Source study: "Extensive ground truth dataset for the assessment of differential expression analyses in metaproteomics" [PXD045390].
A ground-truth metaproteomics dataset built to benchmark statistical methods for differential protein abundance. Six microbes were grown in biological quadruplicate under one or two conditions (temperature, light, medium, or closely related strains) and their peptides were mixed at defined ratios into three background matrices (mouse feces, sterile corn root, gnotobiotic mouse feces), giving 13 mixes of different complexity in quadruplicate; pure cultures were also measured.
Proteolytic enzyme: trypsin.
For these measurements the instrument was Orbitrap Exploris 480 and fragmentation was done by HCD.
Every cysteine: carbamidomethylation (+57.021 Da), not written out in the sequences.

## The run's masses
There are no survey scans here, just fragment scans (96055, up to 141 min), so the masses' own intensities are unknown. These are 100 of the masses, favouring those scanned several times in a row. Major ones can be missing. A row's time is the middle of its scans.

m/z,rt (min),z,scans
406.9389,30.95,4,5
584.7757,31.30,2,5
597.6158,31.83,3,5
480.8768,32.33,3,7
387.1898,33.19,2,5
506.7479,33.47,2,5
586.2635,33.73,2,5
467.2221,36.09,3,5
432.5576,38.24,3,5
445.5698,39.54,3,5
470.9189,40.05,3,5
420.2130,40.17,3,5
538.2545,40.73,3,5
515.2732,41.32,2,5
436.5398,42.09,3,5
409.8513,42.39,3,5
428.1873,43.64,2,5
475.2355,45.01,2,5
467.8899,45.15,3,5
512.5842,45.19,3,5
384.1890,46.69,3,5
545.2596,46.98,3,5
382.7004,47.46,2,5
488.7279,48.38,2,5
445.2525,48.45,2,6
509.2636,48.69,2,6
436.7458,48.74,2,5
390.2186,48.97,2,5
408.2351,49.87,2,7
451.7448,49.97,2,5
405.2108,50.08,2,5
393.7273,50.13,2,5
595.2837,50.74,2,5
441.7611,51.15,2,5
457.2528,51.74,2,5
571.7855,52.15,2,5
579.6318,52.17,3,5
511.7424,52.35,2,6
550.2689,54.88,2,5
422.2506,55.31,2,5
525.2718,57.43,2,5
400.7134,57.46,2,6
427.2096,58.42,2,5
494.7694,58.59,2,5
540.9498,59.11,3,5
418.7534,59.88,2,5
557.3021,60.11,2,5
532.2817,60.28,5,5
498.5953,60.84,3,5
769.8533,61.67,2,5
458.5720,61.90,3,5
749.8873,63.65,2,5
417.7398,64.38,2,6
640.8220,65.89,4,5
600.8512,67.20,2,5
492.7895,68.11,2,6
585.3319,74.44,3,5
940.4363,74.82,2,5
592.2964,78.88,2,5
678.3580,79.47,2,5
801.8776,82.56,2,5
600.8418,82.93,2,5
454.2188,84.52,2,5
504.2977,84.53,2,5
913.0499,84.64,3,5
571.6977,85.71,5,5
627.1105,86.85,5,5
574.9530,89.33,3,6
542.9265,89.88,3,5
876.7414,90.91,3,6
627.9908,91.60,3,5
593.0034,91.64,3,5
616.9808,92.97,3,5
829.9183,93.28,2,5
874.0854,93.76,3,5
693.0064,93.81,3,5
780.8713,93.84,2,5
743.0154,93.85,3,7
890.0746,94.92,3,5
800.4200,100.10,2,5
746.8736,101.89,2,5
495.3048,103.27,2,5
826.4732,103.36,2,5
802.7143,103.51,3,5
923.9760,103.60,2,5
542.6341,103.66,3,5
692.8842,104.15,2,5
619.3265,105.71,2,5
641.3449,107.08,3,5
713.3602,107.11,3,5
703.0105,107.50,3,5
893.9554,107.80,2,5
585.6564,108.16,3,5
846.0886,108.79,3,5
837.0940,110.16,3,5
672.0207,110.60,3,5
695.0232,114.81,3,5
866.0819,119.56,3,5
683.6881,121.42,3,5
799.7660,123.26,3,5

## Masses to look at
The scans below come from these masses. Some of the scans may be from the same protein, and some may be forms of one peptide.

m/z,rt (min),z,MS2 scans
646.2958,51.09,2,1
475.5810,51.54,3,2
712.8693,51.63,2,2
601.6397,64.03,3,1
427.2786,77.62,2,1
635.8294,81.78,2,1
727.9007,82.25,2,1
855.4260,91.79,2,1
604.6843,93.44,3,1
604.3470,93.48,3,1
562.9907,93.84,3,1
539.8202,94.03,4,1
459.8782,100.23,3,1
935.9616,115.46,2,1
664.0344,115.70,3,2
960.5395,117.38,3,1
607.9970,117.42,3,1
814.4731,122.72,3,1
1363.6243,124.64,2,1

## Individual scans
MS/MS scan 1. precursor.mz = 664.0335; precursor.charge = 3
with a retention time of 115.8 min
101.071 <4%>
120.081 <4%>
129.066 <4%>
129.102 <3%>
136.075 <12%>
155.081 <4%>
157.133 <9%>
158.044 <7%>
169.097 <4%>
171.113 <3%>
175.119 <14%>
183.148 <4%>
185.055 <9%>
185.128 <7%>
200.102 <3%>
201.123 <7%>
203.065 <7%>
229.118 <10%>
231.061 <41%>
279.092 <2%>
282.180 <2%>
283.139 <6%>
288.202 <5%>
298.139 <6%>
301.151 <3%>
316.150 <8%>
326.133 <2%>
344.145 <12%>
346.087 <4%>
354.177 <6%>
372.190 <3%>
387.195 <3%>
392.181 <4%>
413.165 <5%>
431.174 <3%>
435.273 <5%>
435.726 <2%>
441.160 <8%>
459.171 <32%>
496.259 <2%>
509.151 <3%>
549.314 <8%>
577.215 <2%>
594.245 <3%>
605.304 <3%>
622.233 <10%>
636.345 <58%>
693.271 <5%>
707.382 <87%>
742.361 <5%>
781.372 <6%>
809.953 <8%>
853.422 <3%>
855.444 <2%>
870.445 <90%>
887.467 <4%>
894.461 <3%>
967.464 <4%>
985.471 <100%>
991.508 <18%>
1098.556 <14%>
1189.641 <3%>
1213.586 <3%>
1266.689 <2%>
Best candidate: GAATAPALAGQLLLHAFPDR [90%]
Protein: ATP-dependent helicase protein (helO, Q1MNA5, Rhizobium johnstonii)
Peak identities:
- a2, 101.071
- F immonium, 120.081
- b2, 129.066
- y1, 175.119
- b3, 200.102
- b4-18, 283.139
- b4, 301.151
- b5-18, 354.177
- b5, 372.190
- y3, 387.195
- y5, 605.304
- y6, 742.361
- y15^2, 809.953
- y7, 855.444
- y11, 1266.689

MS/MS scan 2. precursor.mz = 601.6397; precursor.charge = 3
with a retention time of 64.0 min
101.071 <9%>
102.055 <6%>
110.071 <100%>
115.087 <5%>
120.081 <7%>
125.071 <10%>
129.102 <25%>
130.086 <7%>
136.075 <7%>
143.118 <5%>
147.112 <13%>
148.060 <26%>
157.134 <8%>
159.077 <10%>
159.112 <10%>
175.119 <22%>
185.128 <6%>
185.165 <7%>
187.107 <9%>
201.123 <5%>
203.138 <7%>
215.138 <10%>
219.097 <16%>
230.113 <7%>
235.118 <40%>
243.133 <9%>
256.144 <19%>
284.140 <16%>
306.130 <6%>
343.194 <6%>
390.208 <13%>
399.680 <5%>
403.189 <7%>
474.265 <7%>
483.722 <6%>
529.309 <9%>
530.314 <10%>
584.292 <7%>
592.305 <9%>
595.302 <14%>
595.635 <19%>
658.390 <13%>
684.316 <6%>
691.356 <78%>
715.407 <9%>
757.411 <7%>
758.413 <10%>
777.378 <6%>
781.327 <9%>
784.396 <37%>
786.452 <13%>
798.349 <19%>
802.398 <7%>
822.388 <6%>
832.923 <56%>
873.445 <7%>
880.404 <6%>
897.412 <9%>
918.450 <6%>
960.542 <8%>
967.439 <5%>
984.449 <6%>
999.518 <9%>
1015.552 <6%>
Best candidate: HPWPERPEDALPTTR via the M+1 peak [99%]
Protein: ATP-dependent helicase protein (helO, Q1MNA5, Rhizobium johnstonii)
Peak identities:
- E immonium, 102.055
- H immonium, 110.071
- internal-AL-28, 157.134
- y1, 175.119
- internal-AL, 185.128
- b2, 235.118
- internal-PW-28, 256.144
- internal-PW, 284.140
- b3-18, 403.189
- y4, 474.265
- parent-18^3, 595.302
- parent-18^3 iso1, 595.635
- y6, 658.390
- y12^2, 691.356
- y13^2, 784.396
- y14^2, 832.923
- y9, 999.518

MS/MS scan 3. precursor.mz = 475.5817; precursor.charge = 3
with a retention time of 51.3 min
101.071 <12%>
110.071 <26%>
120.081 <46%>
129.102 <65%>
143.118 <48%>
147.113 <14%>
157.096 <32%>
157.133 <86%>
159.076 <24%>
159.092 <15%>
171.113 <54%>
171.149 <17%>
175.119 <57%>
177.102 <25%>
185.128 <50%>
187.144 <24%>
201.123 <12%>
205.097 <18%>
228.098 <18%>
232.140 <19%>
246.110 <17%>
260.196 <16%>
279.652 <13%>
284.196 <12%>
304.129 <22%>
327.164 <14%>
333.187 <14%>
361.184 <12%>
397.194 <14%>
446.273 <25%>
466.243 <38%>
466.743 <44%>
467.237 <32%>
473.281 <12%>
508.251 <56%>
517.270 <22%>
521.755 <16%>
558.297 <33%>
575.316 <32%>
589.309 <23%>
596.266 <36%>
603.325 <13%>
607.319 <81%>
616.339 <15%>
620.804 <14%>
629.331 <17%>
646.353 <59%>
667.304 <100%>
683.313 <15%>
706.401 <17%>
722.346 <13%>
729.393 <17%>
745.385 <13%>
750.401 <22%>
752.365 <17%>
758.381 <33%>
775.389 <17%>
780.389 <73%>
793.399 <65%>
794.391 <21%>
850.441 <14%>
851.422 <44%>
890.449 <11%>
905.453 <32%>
Best candidate: LAPTHFEAPTGQR [99%]
Protein: ATP-dependent helicase protein (helO, Q1MNA5, Rhizobium johnstonii)
Peak identities:
- Q immonium, 101.071
- H immonium, 110.071
- F immonium, 120.081
- a2, 157.133
- y1, 175.119
- b2, 185.128
- y5^2, 279.652
- internal-APTG, 327.164
- y9^2, 521.755
- y5, 558.297
- y11^2, 620.804
- y6, 629.331
- internal-PTHFEA, 683.313
- y7, 758.381
- y8, 905.453
Apparently also in the isolation window: TGSVVFEGR (2+, m/z 476.24): b2 159.076, y2 232.140, b3 246.110, y3 361.184, y4 508.251, y5 607.319, y8 850.441

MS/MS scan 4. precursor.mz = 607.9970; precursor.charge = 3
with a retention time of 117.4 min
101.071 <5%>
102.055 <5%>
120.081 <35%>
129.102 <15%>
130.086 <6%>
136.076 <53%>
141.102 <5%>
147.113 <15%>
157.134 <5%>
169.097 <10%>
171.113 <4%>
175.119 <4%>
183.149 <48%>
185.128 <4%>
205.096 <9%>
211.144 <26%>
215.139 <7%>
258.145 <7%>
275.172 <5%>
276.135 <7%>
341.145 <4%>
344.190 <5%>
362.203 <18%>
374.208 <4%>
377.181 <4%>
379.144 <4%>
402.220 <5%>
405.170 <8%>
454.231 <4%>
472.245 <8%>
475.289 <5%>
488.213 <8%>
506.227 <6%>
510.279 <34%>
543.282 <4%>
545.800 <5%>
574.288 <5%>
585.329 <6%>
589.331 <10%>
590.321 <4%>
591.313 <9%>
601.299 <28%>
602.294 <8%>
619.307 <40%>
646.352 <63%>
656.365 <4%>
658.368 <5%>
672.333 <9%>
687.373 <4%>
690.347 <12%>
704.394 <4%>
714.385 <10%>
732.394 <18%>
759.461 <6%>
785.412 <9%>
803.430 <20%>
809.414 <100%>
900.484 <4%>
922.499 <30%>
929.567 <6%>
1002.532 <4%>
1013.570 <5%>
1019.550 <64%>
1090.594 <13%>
Best candidate: FGAETLIAPLYGNLSQK [99%]
Protein: ATP-dependent helicase protein (helO, Q1MNA5, Rhizobium johnstonii)
Peak identities:
- Q immonium, 101.071
- E immonium, 102.055
- F immonium, 120.081
- y1-18, 129.102
- y1-17, 130.086
- Y immonium, 136.076
- internal-AP-28, 141.102
- y1, 147.113
- internal-IA-28, 157.134
- internal-AP, 169.097
- internal-PL-28, 183.149
- internal-IA, 185.128
- b2, 205.096
- internal-PL, 211.144
- internal-TL, 215.139
- y2-17, 258.145
- y2, 275.172
- b3, 276.135
- y3-18, 344.190
- y3, 362.203
- internal-PLY, 374.208
- y4, 475.289
- b5-18, 488.213
- b5, 506.227
- y9^2, 510.279
- y10^2, 545.800
- y5, 589.331
- a6, 591.313
- b6-18, 601.299
- b6, 619.307
- y6, 646.352
- a7, 704.394
- b7-18, 714.385
- b7, 732.394
- b8-18, 785.412
- b8, 803.430
- y7, 809.414
- b9, 900.484
- y8, 922.499
- y9-17, 1002.532
- b10, 1013.570
- y9, 1019.550
- y10, 1090.594

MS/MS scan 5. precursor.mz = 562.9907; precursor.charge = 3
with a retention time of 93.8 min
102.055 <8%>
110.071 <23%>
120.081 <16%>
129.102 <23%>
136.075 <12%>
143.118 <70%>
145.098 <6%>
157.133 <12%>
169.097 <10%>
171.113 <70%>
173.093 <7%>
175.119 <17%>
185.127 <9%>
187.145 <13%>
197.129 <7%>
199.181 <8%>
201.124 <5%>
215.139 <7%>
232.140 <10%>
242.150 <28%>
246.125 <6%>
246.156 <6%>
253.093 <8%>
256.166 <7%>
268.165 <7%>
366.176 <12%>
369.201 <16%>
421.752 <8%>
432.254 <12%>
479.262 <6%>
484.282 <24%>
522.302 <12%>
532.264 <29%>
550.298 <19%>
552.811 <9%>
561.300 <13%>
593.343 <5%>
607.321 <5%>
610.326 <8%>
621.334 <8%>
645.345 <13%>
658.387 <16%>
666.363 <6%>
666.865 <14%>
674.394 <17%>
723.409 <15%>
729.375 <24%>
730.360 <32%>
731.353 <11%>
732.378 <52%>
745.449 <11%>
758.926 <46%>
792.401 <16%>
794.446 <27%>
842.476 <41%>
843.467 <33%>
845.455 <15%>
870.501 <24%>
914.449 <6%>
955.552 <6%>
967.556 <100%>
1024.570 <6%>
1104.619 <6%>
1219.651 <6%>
Best candidate: VAALLDHPPVIESLGR [99%]
Protein: ATP-dependent helicase protein (helO, Q1MNA5, Rhizobium johnstonii)
Peak identities:
- E immonium, 102.055
- H immonium, 110.071
- a2, 143.118
- internal-AL-28, 157.133
- b2, 171.113
- y1, 175.119
- internal-AL, 185.127
- internal-PV, 197.129
- internal-SL, 201.124
- y2, 232.140
- b3, 242.150
- internal-DH, 253.093
- internal-AAL, 256.166
- internal-LDH, 366.176
- y4, 432.254
- internal-LLDH, 479.262
- y9^2, 484.282
- y10^2, 552.811
- y5, 561.300
- y11^2, 610.326
- y12^2, 666.865
- y13^2, 723.409
- y14^2, 758.926
- y15^2, 794.446
- y8, 870.501
- y9, 967.556
- y10, 1104.619
- y11, 1219.651
Apparently also in the isolation window: KATLAEDLLSLYHGR (3+, m/z 562.98): y3 369.201, y4 532.264, y5 645.345, b7 729.375, y6 732.378, b9 955.552

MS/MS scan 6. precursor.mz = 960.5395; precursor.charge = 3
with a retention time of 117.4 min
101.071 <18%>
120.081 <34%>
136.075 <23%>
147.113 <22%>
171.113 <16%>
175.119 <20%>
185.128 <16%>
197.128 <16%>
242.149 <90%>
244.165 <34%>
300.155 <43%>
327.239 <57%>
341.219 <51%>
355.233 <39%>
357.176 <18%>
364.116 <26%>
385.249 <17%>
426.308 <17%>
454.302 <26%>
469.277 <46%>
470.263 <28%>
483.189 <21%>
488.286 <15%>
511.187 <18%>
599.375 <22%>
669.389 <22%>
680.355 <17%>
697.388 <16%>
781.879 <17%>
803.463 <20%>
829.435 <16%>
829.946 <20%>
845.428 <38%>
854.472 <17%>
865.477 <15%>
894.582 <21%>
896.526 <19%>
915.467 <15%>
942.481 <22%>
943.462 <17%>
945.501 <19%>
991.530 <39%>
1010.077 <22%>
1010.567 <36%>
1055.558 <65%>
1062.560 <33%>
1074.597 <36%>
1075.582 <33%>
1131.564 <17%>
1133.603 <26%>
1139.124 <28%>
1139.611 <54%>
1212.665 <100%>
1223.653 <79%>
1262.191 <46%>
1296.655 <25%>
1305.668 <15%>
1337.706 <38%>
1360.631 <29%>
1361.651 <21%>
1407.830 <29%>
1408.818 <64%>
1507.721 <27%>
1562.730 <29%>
Best candidate: LGAIVFEETPLPRPSGAAVTQALVEGVR via the M+2 peak [90%]
Protein: ATP-dependent helicase protein (helO, Q1MNA5, Rhizobium johnstonii)
Peak identities:
- Q immonium, 101.071
- F immonium, 120.081
- b2, 171.113
- y1, 175.119
- b3, 242.149
- a4, 327.239
- internal-GAIV, 341.219
- b4, 355.233
- a5, 426.308
- b5, 454.302
- y17^2, 854.472
- b9-18, 942.481
- y20^2, 1010.077
- y21^2, 1074.597
- y22^2, 1139.124
- y23^2, 1212.665
- y24^2, 1262.191

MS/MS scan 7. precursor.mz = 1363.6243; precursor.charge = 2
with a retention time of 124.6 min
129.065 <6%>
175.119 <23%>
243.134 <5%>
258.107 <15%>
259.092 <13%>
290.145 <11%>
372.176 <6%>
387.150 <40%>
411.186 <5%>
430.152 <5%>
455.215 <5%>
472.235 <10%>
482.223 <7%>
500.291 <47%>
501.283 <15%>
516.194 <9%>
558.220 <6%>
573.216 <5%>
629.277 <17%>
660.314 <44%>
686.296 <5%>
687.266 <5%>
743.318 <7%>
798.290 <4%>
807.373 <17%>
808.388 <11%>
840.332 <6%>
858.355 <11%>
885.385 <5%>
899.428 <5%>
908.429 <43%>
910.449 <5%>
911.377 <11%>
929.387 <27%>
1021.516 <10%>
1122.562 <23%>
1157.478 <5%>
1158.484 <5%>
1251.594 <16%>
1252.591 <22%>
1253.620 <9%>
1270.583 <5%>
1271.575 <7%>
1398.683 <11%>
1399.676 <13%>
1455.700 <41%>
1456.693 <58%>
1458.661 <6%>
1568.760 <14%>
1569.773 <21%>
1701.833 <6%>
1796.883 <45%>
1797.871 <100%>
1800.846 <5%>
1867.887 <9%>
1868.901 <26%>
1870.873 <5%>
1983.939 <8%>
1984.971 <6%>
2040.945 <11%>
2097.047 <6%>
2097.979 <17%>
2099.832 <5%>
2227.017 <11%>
Best candidate: GAEEIEGGDAPMLGFETLTFCPIDR via the M+1 peak [90%]
Protein: Aminopeptidase (RL3284, Q1ME54, Rhizobium johnstonii)
Peak identities:
- b2, 129.065
- y1, 175.119
- internal-EI, 243.134
- b3, 258.107
- internal-EE, 259.092
- y2, 290.145
- internal-EEI, 372.176
- b4, 387.150
- b5-18, 482.223
- y4, 500.291
- b6, 629.277
- y5, 660.314
- b7, 686.296
- b8, 743.318
- y6, 807.373
- b9-18, 840.332
- b9, 858.355
- y7, 908.429
- b10-18, 911.377
- b10, 929.387
- y8, 1021.516
- y9, 1122.562
- b12, 1157.478
- b12 iso1, 1158.484
- y10, 1251.594
- y10 iso1, 1252.591
- b13, 1270.583
- b13 iso1, 1271.575
- y11, 1398.683
- y11 iso1, 1399.676
- y12, 1455.700
- y12 iso1, 1456.693
- y13, 1568.760
- y13 iso1, 1569.773
- y15, 1796.883
- y15 iso1, 1797.871
- y16, 1867.887
- y16 iso1, 1868.901

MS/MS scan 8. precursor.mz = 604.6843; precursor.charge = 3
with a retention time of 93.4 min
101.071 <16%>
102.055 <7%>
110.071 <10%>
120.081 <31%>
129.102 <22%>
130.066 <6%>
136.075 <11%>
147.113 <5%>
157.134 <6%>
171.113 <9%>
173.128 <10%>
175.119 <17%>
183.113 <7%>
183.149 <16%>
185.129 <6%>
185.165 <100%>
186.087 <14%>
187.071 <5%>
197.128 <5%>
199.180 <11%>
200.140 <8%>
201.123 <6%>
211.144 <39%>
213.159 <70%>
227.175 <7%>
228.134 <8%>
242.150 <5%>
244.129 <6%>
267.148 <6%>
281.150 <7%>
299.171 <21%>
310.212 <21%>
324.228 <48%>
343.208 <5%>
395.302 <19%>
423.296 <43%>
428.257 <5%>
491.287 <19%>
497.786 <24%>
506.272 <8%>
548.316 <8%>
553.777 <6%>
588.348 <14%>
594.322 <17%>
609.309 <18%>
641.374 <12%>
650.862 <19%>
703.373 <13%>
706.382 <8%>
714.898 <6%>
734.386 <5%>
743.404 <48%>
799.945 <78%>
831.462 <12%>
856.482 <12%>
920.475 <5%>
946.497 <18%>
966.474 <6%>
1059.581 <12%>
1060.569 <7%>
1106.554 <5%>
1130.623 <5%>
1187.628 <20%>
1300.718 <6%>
Best candidate: VLLGQLGALDKDGALTAR via the M+1 peak [99%]
Protein: ATP-dependent helicase protein (helO, Q1MNA5, Rhizobium johnstonii)
Peak identities:
- Q immonium, 101.071
- internal-AL-28, 157.134
- internal-LG, 171.113
- y1, 175.119
- internal-AL, 185.129
- a2, 185.165
- internal-GQ, 186.087
- internal-LL-28, 199.180
- b2, 213.159
- internal-LL, 227.175
- internal-QL, 242.150
- internal-DK, 244.129
- internal-LGQ, 299.171
- y6, 588.348
- y12^2, 594.322
- y13^2, 650.862
- y7, 703.373
- y14-17^2, 706.382
- y14^2, 714.898
- y15-18^2, 734.386
- y15^2, 743.404
- y16^2, 799.945
- y8, 831.462
- y17^2, 856.482
- y9, 946.497
- y10, 1059.581
- y11, 1130.623
- y12, 1187.628
- y13, 1300.718

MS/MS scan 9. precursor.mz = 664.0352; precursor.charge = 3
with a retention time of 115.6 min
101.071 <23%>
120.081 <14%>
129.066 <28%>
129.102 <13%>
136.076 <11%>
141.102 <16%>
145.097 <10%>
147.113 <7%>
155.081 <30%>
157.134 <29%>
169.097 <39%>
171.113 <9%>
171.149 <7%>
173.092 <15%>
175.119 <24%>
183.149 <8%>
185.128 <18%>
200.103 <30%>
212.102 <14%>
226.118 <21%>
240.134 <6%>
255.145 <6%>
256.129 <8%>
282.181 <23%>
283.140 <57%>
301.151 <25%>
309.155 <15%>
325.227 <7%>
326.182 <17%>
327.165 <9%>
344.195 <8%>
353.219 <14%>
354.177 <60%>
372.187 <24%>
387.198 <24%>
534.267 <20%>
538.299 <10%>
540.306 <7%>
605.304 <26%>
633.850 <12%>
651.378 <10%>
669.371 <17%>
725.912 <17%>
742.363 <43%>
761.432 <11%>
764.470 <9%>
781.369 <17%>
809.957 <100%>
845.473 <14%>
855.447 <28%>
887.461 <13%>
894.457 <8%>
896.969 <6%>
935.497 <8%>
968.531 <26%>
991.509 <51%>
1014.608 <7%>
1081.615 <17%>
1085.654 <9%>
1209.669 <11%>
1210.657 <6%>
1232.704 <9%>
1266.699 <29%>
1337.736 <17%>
The same precursor as scan 1 and at about the same time. Recurring here: that scan's b5, y1, y3, y5, y6, y7, y11 and y15^2.
Best candidate: GAATAPALAGQLLLHAFPDR [99%]
Protein: ATP-dependent helicase protein (helO, Q1MNA5, Rhizobium johnstonii)
Peak identities:
- a2, 101.071
- F immonium, 120.081
- b2, 129.066
- internal-AP-28, 141.102
- internal-AT-28, 145.097
- internal-AT-18, 155.081
- internal-AL-28, 157.134
- internal-AP, 169.097
- internal-AT, 173.092
- y1, 175.119
- internal-AL, 185.128
- b3, 200.103
- internal-APA, 240.134
- internal-PAL, 282.181
- b4-18, 283.140
- b4, 301.151
- a5, 344.195
- internal-APAL, 353.219
- b5-18, 354.177
- b5, 372.187
- y3, 387.198
- y4, 534.267
- internal-PALAGQ, 538.299
- y5, 605.304
- y11^2, 633.850
- y12^2, 669.371
- y13^2, 725.912
- y6, 742.363
- y14^2, 761.432
- y15^2, 809.957
- y16^2, 845.473
- y7, 855.447
- y8, 968.531
- y9, 1081.615
- y10, 1209.669
- y11, 1266.699
- y12, 1337.736
Apparently also in the isolation window: LGATAVVM(ox)QLPIGAETEFK (3+, m/z 664.35): y1 147.113, b2 171.113, y7 781.369, b9 887.461, y8 894.457, y9 991.509

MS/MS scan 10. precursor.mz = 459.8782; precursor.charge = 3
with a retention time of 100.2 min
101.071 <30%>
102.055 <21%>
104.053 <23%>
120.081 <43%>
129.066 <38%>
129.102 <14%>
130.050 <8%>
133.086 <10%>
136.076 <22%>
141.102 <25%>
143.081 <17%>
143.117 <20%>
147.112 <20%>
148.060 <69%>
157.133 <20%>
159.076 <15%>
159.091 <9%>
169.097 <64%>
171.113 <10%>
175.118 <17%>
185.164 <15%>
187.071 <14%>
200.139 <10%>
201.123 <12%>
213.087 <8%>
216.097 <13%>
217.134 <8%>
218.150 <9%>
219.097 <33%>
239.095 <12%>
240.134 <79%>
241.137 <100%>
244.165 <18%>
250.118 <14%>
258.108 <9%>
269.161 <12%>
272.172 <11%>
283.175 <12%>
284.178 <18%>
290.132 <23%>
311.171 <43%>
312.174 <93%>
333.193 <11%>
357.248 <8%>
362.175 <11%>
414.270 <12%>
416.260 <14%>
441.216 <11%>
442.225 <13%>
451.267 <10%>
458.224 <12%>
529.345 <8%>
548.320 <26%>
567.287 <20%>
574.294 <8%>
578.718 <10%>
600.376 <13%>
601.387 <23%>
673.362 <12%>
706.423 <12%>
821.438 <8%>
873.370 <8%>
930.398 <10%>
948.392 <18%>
Best candidate: no confident match

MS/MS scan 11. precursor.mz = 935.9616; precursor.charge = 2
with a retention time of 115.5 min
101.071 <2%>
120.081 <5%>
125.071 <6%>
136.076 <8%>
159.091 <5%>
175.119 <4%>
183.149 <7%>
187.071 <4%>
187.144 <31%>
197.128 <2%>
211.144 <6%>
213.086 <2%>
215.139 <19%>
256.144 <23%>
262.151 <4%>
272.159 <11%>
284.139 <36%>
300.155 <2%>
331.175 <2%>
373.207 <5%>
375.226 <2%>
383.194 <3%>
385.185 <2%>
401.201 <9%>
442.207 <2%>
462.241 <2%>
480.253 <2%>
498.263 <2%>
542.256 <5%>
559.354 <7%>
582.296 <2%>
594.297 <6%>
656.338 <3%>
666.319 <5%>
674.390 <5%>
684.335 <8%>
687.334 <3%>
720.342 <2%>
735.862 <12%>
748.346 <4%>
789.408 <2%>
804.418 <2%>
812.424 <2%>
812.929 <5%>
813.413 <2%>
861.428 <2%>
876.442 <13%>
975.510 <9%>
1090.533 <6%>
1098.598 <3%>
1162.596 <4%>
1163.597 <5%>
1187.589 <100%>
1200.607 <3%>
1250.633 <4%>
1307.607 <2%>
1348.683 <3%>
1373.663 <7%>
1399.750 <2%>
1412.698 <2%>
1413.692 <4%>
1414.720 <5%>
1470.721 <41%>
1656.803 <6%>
Best candidate: TIGEPWPDVSDDALLSR [99%]
Protein: ATP-dependent helicase protein (helO, Q1MNA5, Rhizobium johnstonii)
Peak identities:
- W immonium, 159.091
- y1, 175.119
- internal-GE, 187.071
- a2, 187.144
- b2-18, 197.128
- internal-PD, 213.086
- b2, 215.139
- internal-PW-28, 256.144
- y2, 262.151
- b3, 272.159
- internal-PW, 284.139
- internal-IGE, 300.155
- a4, 373.207
- b4-18, 383.194
- b4, 401.201
- b5-18, 480.253
- b5, 498.263
- y5, 559.354
- y11^2, 594.297
- a6, 656.338
- b6-18, 666.319
- y6, 674.390
- b6, 684.335
- y12^2, 687.334
- y13^2, 735.862
- y7, 789.408
- y8, 876.442
- y9, 975.510
- y10, 1090.533
- y11, 1187.589
- y12, 1373.663
- y13, 1470.721
- y15, 1656.803

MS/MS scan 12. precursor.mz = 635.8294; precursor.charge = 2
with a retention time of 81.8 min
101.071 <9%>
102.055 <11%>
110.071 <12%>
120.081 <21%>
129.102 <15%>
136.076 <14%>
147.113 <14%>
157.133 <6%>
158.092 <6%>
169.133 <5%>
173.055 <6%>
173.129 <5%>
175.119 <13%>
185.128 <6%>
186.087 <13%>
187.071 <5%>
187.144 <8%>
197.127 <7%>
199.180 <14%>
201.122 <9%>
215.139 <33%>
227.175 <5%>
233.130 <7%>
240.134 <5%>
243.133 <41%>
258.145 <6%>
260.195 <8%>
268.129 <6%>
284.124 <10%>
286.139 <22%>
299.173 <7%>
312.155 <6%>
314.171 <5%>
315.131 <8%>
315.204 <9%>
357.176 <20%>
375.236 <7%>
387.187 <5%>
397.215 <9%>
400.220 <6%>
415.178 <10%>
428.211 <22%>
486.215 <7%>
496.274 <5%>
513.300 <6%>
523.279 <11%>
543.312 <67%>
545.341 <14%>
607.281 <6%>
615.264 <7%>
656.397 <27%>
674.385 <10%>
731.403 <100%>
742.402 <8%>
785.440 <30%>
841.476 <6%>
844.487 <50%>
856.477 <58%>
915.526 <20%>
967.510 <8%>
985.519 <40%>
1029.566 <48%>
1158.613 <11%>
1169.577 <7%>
Best candidate: GDIEAELPGEIK [99%]
Protein: ATP-dependent helicase protein (helO, Q1MNA5, Rhizobium johnstonii)
Peak identities:
- E immonium, 102.055
- y1-18, 129.102
- y1, 147.113
- b2, 173.055
- a3, 258.145
- y2, 260.195
- b3-18, 268.129
- internal-PGE, 284.124
- b3, 286.139
- internal-IEA, 314.171
- a4, 387.187
- b4, 415.178
- b5, 486.215
- y5, 543.312
- b6, 615.264
- y6, 656.397
- y7, 785.440
- y8, 856.477
- y9-18, 967.510
- y9, 985.519
Apparently also in the isolation window: IENALGEAVLSR (2+, m/z 636.35): y1 175.119, b2 243.133, b3 357.176, y3 375.236, b4 428.211, y5 545.341, y6 674.385, y7 731.403, y8 844.487, y9 915.526, y10 1029.566, y11 1158.613

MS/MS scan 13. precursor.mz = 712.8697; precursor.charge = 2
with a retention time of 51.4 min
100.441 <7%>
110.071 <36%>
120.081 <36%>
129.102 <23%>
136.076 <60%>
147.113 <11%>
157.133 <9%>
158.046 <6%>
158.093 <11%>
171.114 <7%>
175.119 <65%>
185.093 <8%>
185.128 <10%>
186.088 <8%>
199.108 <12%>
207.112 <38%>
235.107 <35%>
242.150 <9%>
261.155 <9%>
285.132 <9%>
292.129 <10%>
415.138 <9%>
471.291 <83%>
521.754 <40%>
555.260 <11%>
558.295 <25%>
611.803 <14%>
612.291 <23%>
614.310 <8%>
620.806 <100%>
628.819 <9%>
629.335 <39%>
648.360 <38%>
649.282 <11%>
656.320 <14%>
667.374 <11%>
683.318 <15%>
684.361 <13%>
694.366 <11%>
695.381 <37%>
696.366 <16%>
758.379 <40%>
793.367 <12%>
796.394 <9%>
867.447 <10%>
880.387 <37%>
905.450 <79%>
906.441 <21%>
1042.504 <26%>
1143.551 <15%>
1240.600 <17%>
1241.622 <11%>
Same neutral mass as scan 3, in a different charge state and at about the same time. Shared peaks include that scan's b2, y1, y5, y6, y7, y8, y9^2 and y11^2.
Best candidate: LAPTHFEAPTGQR [99%]
Protein: ATP-dependent helicase protein (helO, Q1MNA5, Rhizobium johnstonii)
Peak identities:
- H immonium, 110.071
- F immonium, 120.081
- a2, 157.133
- y1-17, 158.093
- internal-PT-28, 171.114
- y1, 175.119
- b2, 185.128
- internal-GQ, 186.088
- internal-PT, 199.108
- internal-HF, 285.132
- y9^2, 521.754
- y5, 558.295
- y11-18^2, 611.803
- y11-17^2, 612.291
- y11^2, 620.806
- y6, 629.335
- y12^2, 656.320
- y7, 758.379
- b7, 796.394
- y8, 905.450
- y9, 1042.504
- y10, 1143.551
- y11, 1240.600

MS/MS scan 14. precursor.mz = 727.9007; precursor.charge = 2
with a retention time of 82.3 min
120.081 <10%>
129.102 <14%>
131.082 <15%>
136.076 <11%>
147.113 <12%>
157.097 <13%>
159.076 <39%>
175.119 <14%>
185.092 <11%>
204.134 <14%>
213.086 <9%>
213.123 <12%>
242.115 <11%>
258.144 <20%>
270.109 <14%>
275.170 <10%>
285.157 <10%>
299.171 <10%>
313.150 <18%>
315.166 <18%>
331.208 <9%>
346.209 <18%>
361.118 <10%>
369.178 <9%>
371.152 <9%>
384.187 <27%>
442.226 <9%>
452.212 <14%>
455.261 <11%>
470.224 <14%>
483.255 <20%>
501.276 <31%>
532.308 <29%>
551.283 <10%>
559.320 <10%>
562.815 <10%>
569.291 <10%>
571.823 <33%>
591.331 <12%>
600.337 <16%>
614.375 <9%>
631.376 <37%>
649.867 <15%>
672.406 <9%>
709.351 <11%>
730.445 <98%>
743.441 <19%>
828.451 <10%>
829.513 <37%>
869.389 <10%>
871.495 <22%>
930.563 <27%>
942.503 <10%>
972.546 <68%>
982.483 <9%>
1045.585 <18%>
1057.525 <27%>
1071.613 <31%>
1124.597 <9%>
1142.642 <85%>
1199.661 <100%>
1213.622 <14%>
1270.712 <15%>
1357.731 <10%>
Best candidate: PSGAAVTQALVEGVR [99%]
Protein: ATP-dependent helicase protein (helO, Q1MNA5, Rhizobium johnstonii)
Peak identities:
- a2, 157.097
- y1, 175.119
- b2, 185.092
- b3, 242.115
- a4, 285.157
- internal-GAAV, 299.171
- b4, 313.150
- y3, 331.208
- b5, 384.187
- a6, 455.261
- b6, 483.255
- y5, 559.320
- y11^2, 571.823
- y6, 672.406
- y7, 743.441
- y8, 871.495
- y9, 972.546
- y10, 1071.613
- b12, 1124.597
- y11, 1142.642
- y13, 1270.712
- y14, 1357.731

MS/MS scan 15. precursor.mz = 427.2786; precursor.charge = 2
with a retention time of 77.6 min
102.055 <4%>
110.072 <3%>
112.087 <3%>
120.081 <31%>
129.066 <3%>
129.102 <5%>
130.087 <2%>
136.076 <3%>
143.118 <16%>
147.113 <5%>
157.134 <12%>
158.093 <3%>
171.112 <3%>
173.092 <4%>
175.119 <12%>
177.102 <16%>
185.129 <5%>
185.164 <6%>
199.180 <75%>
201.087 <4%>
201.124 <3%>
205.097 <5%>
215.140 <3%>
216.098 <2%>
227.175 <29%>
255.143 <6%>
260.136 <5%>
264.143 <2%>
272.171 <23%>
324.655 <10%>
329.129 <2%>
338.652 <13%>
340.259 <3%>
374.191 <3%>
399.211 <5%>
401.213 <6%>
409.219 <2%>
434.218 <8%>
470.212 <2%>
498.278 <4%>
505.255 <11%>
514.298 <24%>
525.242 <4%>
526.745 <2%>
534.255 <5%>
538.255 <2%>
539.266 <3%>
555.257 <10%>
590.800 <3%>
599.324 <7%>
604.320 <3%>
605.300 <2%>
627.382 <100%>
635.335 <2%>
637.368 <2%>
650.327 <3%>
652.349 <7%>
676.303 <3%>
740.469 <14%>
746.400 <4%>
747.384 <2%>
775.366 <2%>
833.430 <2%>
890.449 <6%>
Best candidate: IILLEPR [95%]
Protein: ATP-dependent helicase protein (helO, Q1MNA5, Rhizobium johnstonii)
Peak identities:
- E immonium, 102.055
- R-17 immonium, 112.087
- y1-17, 158.093
- y1, 175.119
- a2, 199.180
- b2, 227.175
- y2-17, 255.143
- y2, 272.171
- b3, 340.259
- y3, 401.213
- y4, 514.298
- y5, 627.382
- y6, 740.469

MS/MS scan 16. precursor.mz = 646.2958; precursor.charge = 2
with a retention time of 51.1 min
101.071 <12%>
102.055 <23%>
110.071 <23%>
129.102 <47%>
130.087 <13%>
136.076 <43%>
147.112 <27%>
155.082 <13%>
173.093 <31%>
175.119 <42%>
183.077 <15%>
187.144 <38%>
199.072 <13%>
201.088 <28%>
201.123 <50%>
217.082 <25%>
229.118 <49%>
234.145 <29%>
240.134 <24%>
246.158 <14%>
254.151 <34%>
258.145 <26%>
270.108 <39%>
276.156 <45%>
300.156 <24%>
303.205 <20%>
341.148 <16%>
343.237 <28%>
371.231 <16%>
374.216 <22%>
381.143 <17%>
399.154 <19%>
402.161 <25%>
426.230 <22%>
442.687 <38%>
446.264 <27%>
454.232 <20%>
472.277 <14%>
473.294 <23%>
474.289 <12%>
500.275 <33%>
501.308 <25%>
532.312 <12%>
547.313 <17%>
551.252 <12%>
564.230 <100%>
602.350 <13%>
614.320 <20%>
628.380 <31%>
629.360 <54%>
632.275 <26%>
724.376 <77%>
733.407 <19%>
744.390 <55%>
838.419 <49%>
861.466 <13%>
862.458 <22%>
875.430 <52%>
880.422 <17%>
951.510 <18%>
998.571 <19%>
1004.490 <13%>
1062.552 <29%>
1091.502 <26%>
Best candidate: EASEMDGAGPISK [99%]
Protein: Mannitol transmembrane permease component of ABC transporter (mtlF, Q1MBH7, Rhizobium johnstonii)
Peak identities:
- a1, 102.055
- y1-18, 129.102
- y1-17, 130.087
- y1, 147.112
- a2, 173.093
- b2-18, 183.077
- b2, 201.088
- y2, 234.145
- b3-18, 270.108
- b4-18, 399.154
- y5, 501.308
- y7, 629.360
- y8, 744.390
- y9, 875.430
- y11, 1091.502
Apparently also in the isolation window: VEAEQM(ox)IVQAR (2+, m/z 645.33): y1 175.119, b2 229.118, y2 246.158, b3 300.156, y3 374.216, y6 733.407, y7 861.466

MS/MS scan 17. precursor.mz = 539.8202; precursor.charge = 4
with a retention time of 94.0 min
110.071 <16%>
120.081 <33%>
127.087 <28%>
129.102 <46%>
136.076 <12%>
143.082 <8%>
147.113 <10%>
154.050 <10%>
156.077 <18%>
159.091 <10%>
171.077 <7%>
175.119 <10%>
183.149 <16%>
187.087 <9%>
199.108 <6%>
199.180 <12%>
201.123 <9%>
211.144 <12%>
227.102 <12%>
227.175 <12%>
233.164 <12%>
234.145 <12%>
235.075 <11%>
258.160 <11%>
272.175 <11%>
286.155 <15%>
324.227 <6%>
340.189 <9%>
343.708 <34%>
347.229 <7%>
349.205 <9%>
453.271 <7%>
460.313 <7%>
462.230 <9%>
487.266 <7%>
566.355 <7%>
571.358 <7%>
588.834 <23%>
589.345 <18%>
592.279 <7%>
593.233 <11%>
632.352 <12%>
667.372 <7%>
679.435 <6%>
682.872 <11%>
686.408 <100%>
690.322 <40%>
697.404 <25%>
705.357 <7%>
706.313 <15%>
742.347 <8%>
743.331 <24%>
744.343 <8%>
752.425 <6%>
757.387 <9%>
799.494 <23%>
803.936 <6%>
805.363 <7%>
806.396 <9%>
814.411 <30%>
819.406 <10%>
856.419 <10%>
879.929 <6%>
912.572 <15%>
Best candidate: LPLLLELTSPAHRPIQTTR [90%]
Protein: ATP-dependent helicase protein (helO, Q1MNA5, Rhizobium johnstonii)
Peak identities:
- H immonium, 110.071
- y1, 175.119
- a2, 183.149
- b2, 211.144
- b3, 324.227
- y6-18^2, 349.205
- y4-18, 487.266
- y10^2, 588.834
- y11^2, 632.352
- b6, 679.435
- y12^2, 682.872
- y6-18, 697.404
- y14^2, 803.936
Apparently also in the isolation window: NPDEHIILPEIISK (3+, m/z 539.97): y1 147.113, y2 234.145, y3 347.229, y4 460.313, b5 593.233, y6 686.408, b6 706.313, y7 799.494, y8 912.572

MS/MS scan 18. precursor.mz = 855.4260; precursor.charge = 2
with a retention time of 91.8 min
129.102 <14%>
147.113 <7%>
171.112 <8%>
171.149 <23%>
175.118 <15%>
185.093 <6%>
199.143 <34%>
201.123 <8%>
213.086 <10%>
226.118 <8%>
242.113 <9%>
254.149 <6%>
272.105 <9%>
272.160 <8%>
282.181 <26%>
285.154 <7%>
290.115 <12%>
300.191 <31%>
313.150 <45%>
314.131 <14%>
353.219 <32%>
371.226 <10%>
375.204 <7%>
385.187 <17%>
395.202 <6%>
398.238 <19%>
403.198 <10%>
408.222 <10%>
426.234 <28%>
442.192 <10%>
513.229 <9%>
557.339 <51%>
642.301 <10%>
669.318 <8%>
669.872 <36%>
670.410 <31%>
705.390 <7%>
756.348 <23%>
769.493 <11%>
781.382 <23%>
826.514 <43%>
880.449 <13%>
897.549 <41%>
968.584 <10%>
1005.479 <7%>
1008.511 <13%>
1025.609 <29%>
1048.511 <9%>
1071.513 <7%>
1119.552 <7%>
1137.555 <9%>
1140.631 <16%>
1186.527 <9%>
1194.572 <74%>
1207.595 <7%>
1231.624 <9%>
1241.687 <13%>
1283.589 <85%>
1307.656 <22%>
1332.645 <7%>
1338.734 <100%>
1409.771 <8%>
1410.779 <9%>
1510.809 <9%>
Best candidate: MASLIGEQVGETVGYR [99%]
Protein: ATP-dependent helicase protein (helO, Q1MNA5, Rhizobium johnstonii)
Peak identities:
- y1, 175.118
- b3-18, 272.105
- b3, 290.115
- a4, 375.204
- b4-18, 385.187
- y3, 395.202
- b4, 403.198
- y7, 781.382
- y8, 880.449
- y9, 1008.511
- y10-18, 1119.552
- y10, 1137.555
- y11, 1194.572
- y12, 1307.656

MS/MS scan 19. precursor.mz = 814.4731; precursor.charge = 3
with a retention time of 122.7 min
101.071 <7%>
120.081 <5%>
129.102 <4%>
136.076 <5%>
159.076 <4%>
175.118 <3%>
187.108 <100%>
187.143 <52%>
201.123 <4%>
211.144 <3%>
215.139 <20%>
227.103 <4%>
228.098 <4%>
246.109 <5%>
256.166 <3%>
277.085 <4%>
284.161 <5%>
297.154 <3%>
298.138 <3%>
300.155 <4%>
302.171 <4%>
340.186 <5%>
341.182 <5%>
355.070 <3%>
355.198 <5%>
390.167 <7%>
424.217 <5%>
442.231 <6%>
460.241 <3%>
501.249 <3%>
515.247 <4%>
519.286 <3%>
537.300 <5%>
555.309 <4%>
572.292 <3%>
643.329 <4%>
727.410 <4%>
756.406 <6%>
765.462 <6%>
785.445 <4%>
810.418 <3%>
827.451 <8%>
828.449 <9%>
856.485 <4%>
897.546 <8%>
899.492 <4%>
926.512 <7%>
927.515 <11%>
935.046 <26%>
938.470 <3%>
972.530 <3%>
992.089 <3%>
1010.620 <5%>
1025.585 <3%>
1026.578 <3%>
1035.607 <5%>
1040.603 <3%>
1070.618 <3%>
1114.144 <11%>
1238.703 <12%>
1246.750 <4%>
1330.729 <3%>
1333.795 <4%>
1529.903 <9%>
Best candidate: TISASLPELPVSHVLPVVAAALEK [90%]
Protein: ATP-dependent helicase protein (helO, Q1MNA5, Rhizobium johnstonii)
Peak identities:
- y1-18, 129.102
- a2, 187.143
- b2, 215.139
- internal-SAS-18, 228.098
- internal-SAS, 246.109
- b3-18, 284.161
- b3, 302.171
- internal-LPE, 340.186
- b4-18, 355.198
- b5-18, 442.231
- b5, 460.241
- b6-18, 555.309
- y15^2, 765.462
- y9, 897.546
- y18^2, 935.046
- y10, 1010.620
- y20-17^2, 1026.578
- y21^2, 1070.618
- y22^2, 1114.144
- y12, 1246.750
- y13, 1333.795
- y15, 1529.903
Apparently also in the isolation window: GVVNMAALAVVEASQPA (2+, m/z 813.93): y2 187.108, b3 256.166, b5 501.249, b8 756.406, b10 926.512, b11 1025.585

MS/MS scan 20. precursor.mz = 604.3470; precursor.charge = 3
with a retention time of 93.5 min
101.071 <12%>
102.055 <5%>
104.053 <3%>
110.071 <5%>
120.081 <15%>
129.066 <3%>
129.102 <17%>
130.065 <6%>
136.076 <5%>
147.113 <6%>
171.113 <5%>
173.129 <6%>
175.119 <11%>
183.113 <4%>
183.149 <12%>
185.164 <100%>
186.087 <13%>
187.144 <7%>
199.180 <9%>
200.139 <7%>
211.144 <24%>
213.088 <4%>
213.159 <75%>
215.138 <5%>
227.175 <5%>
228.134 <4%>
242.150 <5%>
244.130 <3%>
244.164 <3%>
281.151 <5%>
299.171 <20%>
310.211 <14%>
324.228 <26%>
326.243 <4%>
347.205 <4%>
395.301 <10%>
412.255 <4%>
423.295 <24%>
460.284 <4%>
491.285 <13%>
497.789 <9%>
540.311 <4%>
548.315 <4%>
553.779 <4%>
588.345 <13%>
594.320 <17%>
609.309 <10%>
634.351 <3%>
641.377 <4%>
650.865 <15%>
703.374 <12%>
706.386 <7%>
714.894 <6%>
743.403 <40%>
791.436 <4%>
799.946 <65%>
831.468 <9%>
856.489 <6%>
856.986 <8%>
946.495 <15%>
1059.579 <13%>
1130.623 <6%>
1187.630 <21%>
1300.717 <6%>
Best candidate: VLLGQLGALDKDGALTAR [90%]
Protein: ATP-dependent helicase protein (helO, Q1MNA5, Rhizobium johnstonii)
Peak identities:
- Q immonium, 101.071
- internal-GA, 129.066
- internal-LG, 171.113
- y1, 175.119
- a2, 185.164
- internal-GQ, 186.087
- internal-LT-28, 187.144
- internal-LL-28, 199.180
- b2, 213.159
- internal-LT, 215.138
- internal-LL, 227.175
- internal-QL, 242.150
- internal-DK, 244.130
- internal-LGQ, 299.171
- b3, 326.243
- y3, 347.205
- internal-LLGQ, 412.255
- y4, 460.284
- y6, 588.345
- y12^2, 594.320
- y13^2, 650.865
- y7, 703.374
- y14-17^2, 706.386
- y14^2, 714.894
- y15^2, 743.403
- y16-17^2, 791.436
- y16^2, 799.946
- y8, 831.468
- y17^2, 856.489
- y17^2 iso1, 856.986
- y9, 946.495
- y10, 1059.579
- y11, 1130.623
- y12, 1187.630
- y13, 1300.717

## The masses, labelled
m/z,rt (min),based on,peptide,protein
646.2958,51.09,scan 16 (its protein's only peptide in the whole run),EASEMDGAGPISK,mtlF (rests on one peptide)
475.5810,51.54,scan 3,LAPTHFEAPTGQR,helO
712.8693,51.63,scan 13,LAPTHFEAPTGQR,helO
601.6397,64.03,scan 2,HPWPERPEDALPTTR via the M+1 peak,helO
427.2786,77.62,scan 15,IILLEPR,helO
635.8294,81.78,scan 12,GDIEAELPGEIK,helO
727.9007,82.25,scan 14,PSGAAVTQALVEGVR,helO
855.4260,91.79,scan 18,MASLIGEQVGETVGYR,helO
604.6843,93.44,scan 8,VLLGQLGALDKDGALTAR via the M+1 peak,helO
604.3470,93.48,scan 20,VLLGQLGALDKDGALTAR,helO
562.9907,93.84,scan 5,VAALLDHPPVIESLGR,helO
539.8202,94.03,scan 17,LPLLLELTSPAHRPIQTTR,helO
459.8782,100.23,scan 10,unlabelled,-
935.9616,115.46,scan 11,TIGEPWPDVSDDALLSR,helO
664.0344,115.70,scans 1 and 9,GAATAPALAGQLLLHAFPDR,helO
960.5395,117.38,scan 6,LGAIVFEETPLPRPSGAAVTQALVEGVR via the M+2 peak,helO
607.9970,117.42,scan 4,FGAETLIAPLYGNLSQK,helO
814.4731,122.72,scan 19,TISASLPELPVSHVLPVVAAALEK,helO
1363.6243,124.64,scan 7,GAEEIEGGDAPMLGFETLTFCPIDR via the M+1 peak,Aminopeptidase (Q1ME54)

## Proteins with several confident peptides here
- Scans 1, 2, 3, 4, 5, 6, 8, 9, 11, 12, 13, 14, 15, 17, 18, 19 and 20: 14 peptides of ATP-dependent helicase protein (helO, Q1MNA5, Rhizobium johnstonii). These scans cover residues 2-25, 58-64, 75-90, 171-186, 243-259, 398-415, 495-514, 570-581, 603-630, 656-672, 714-726, 759-777 and 801-815 of its 821 residues.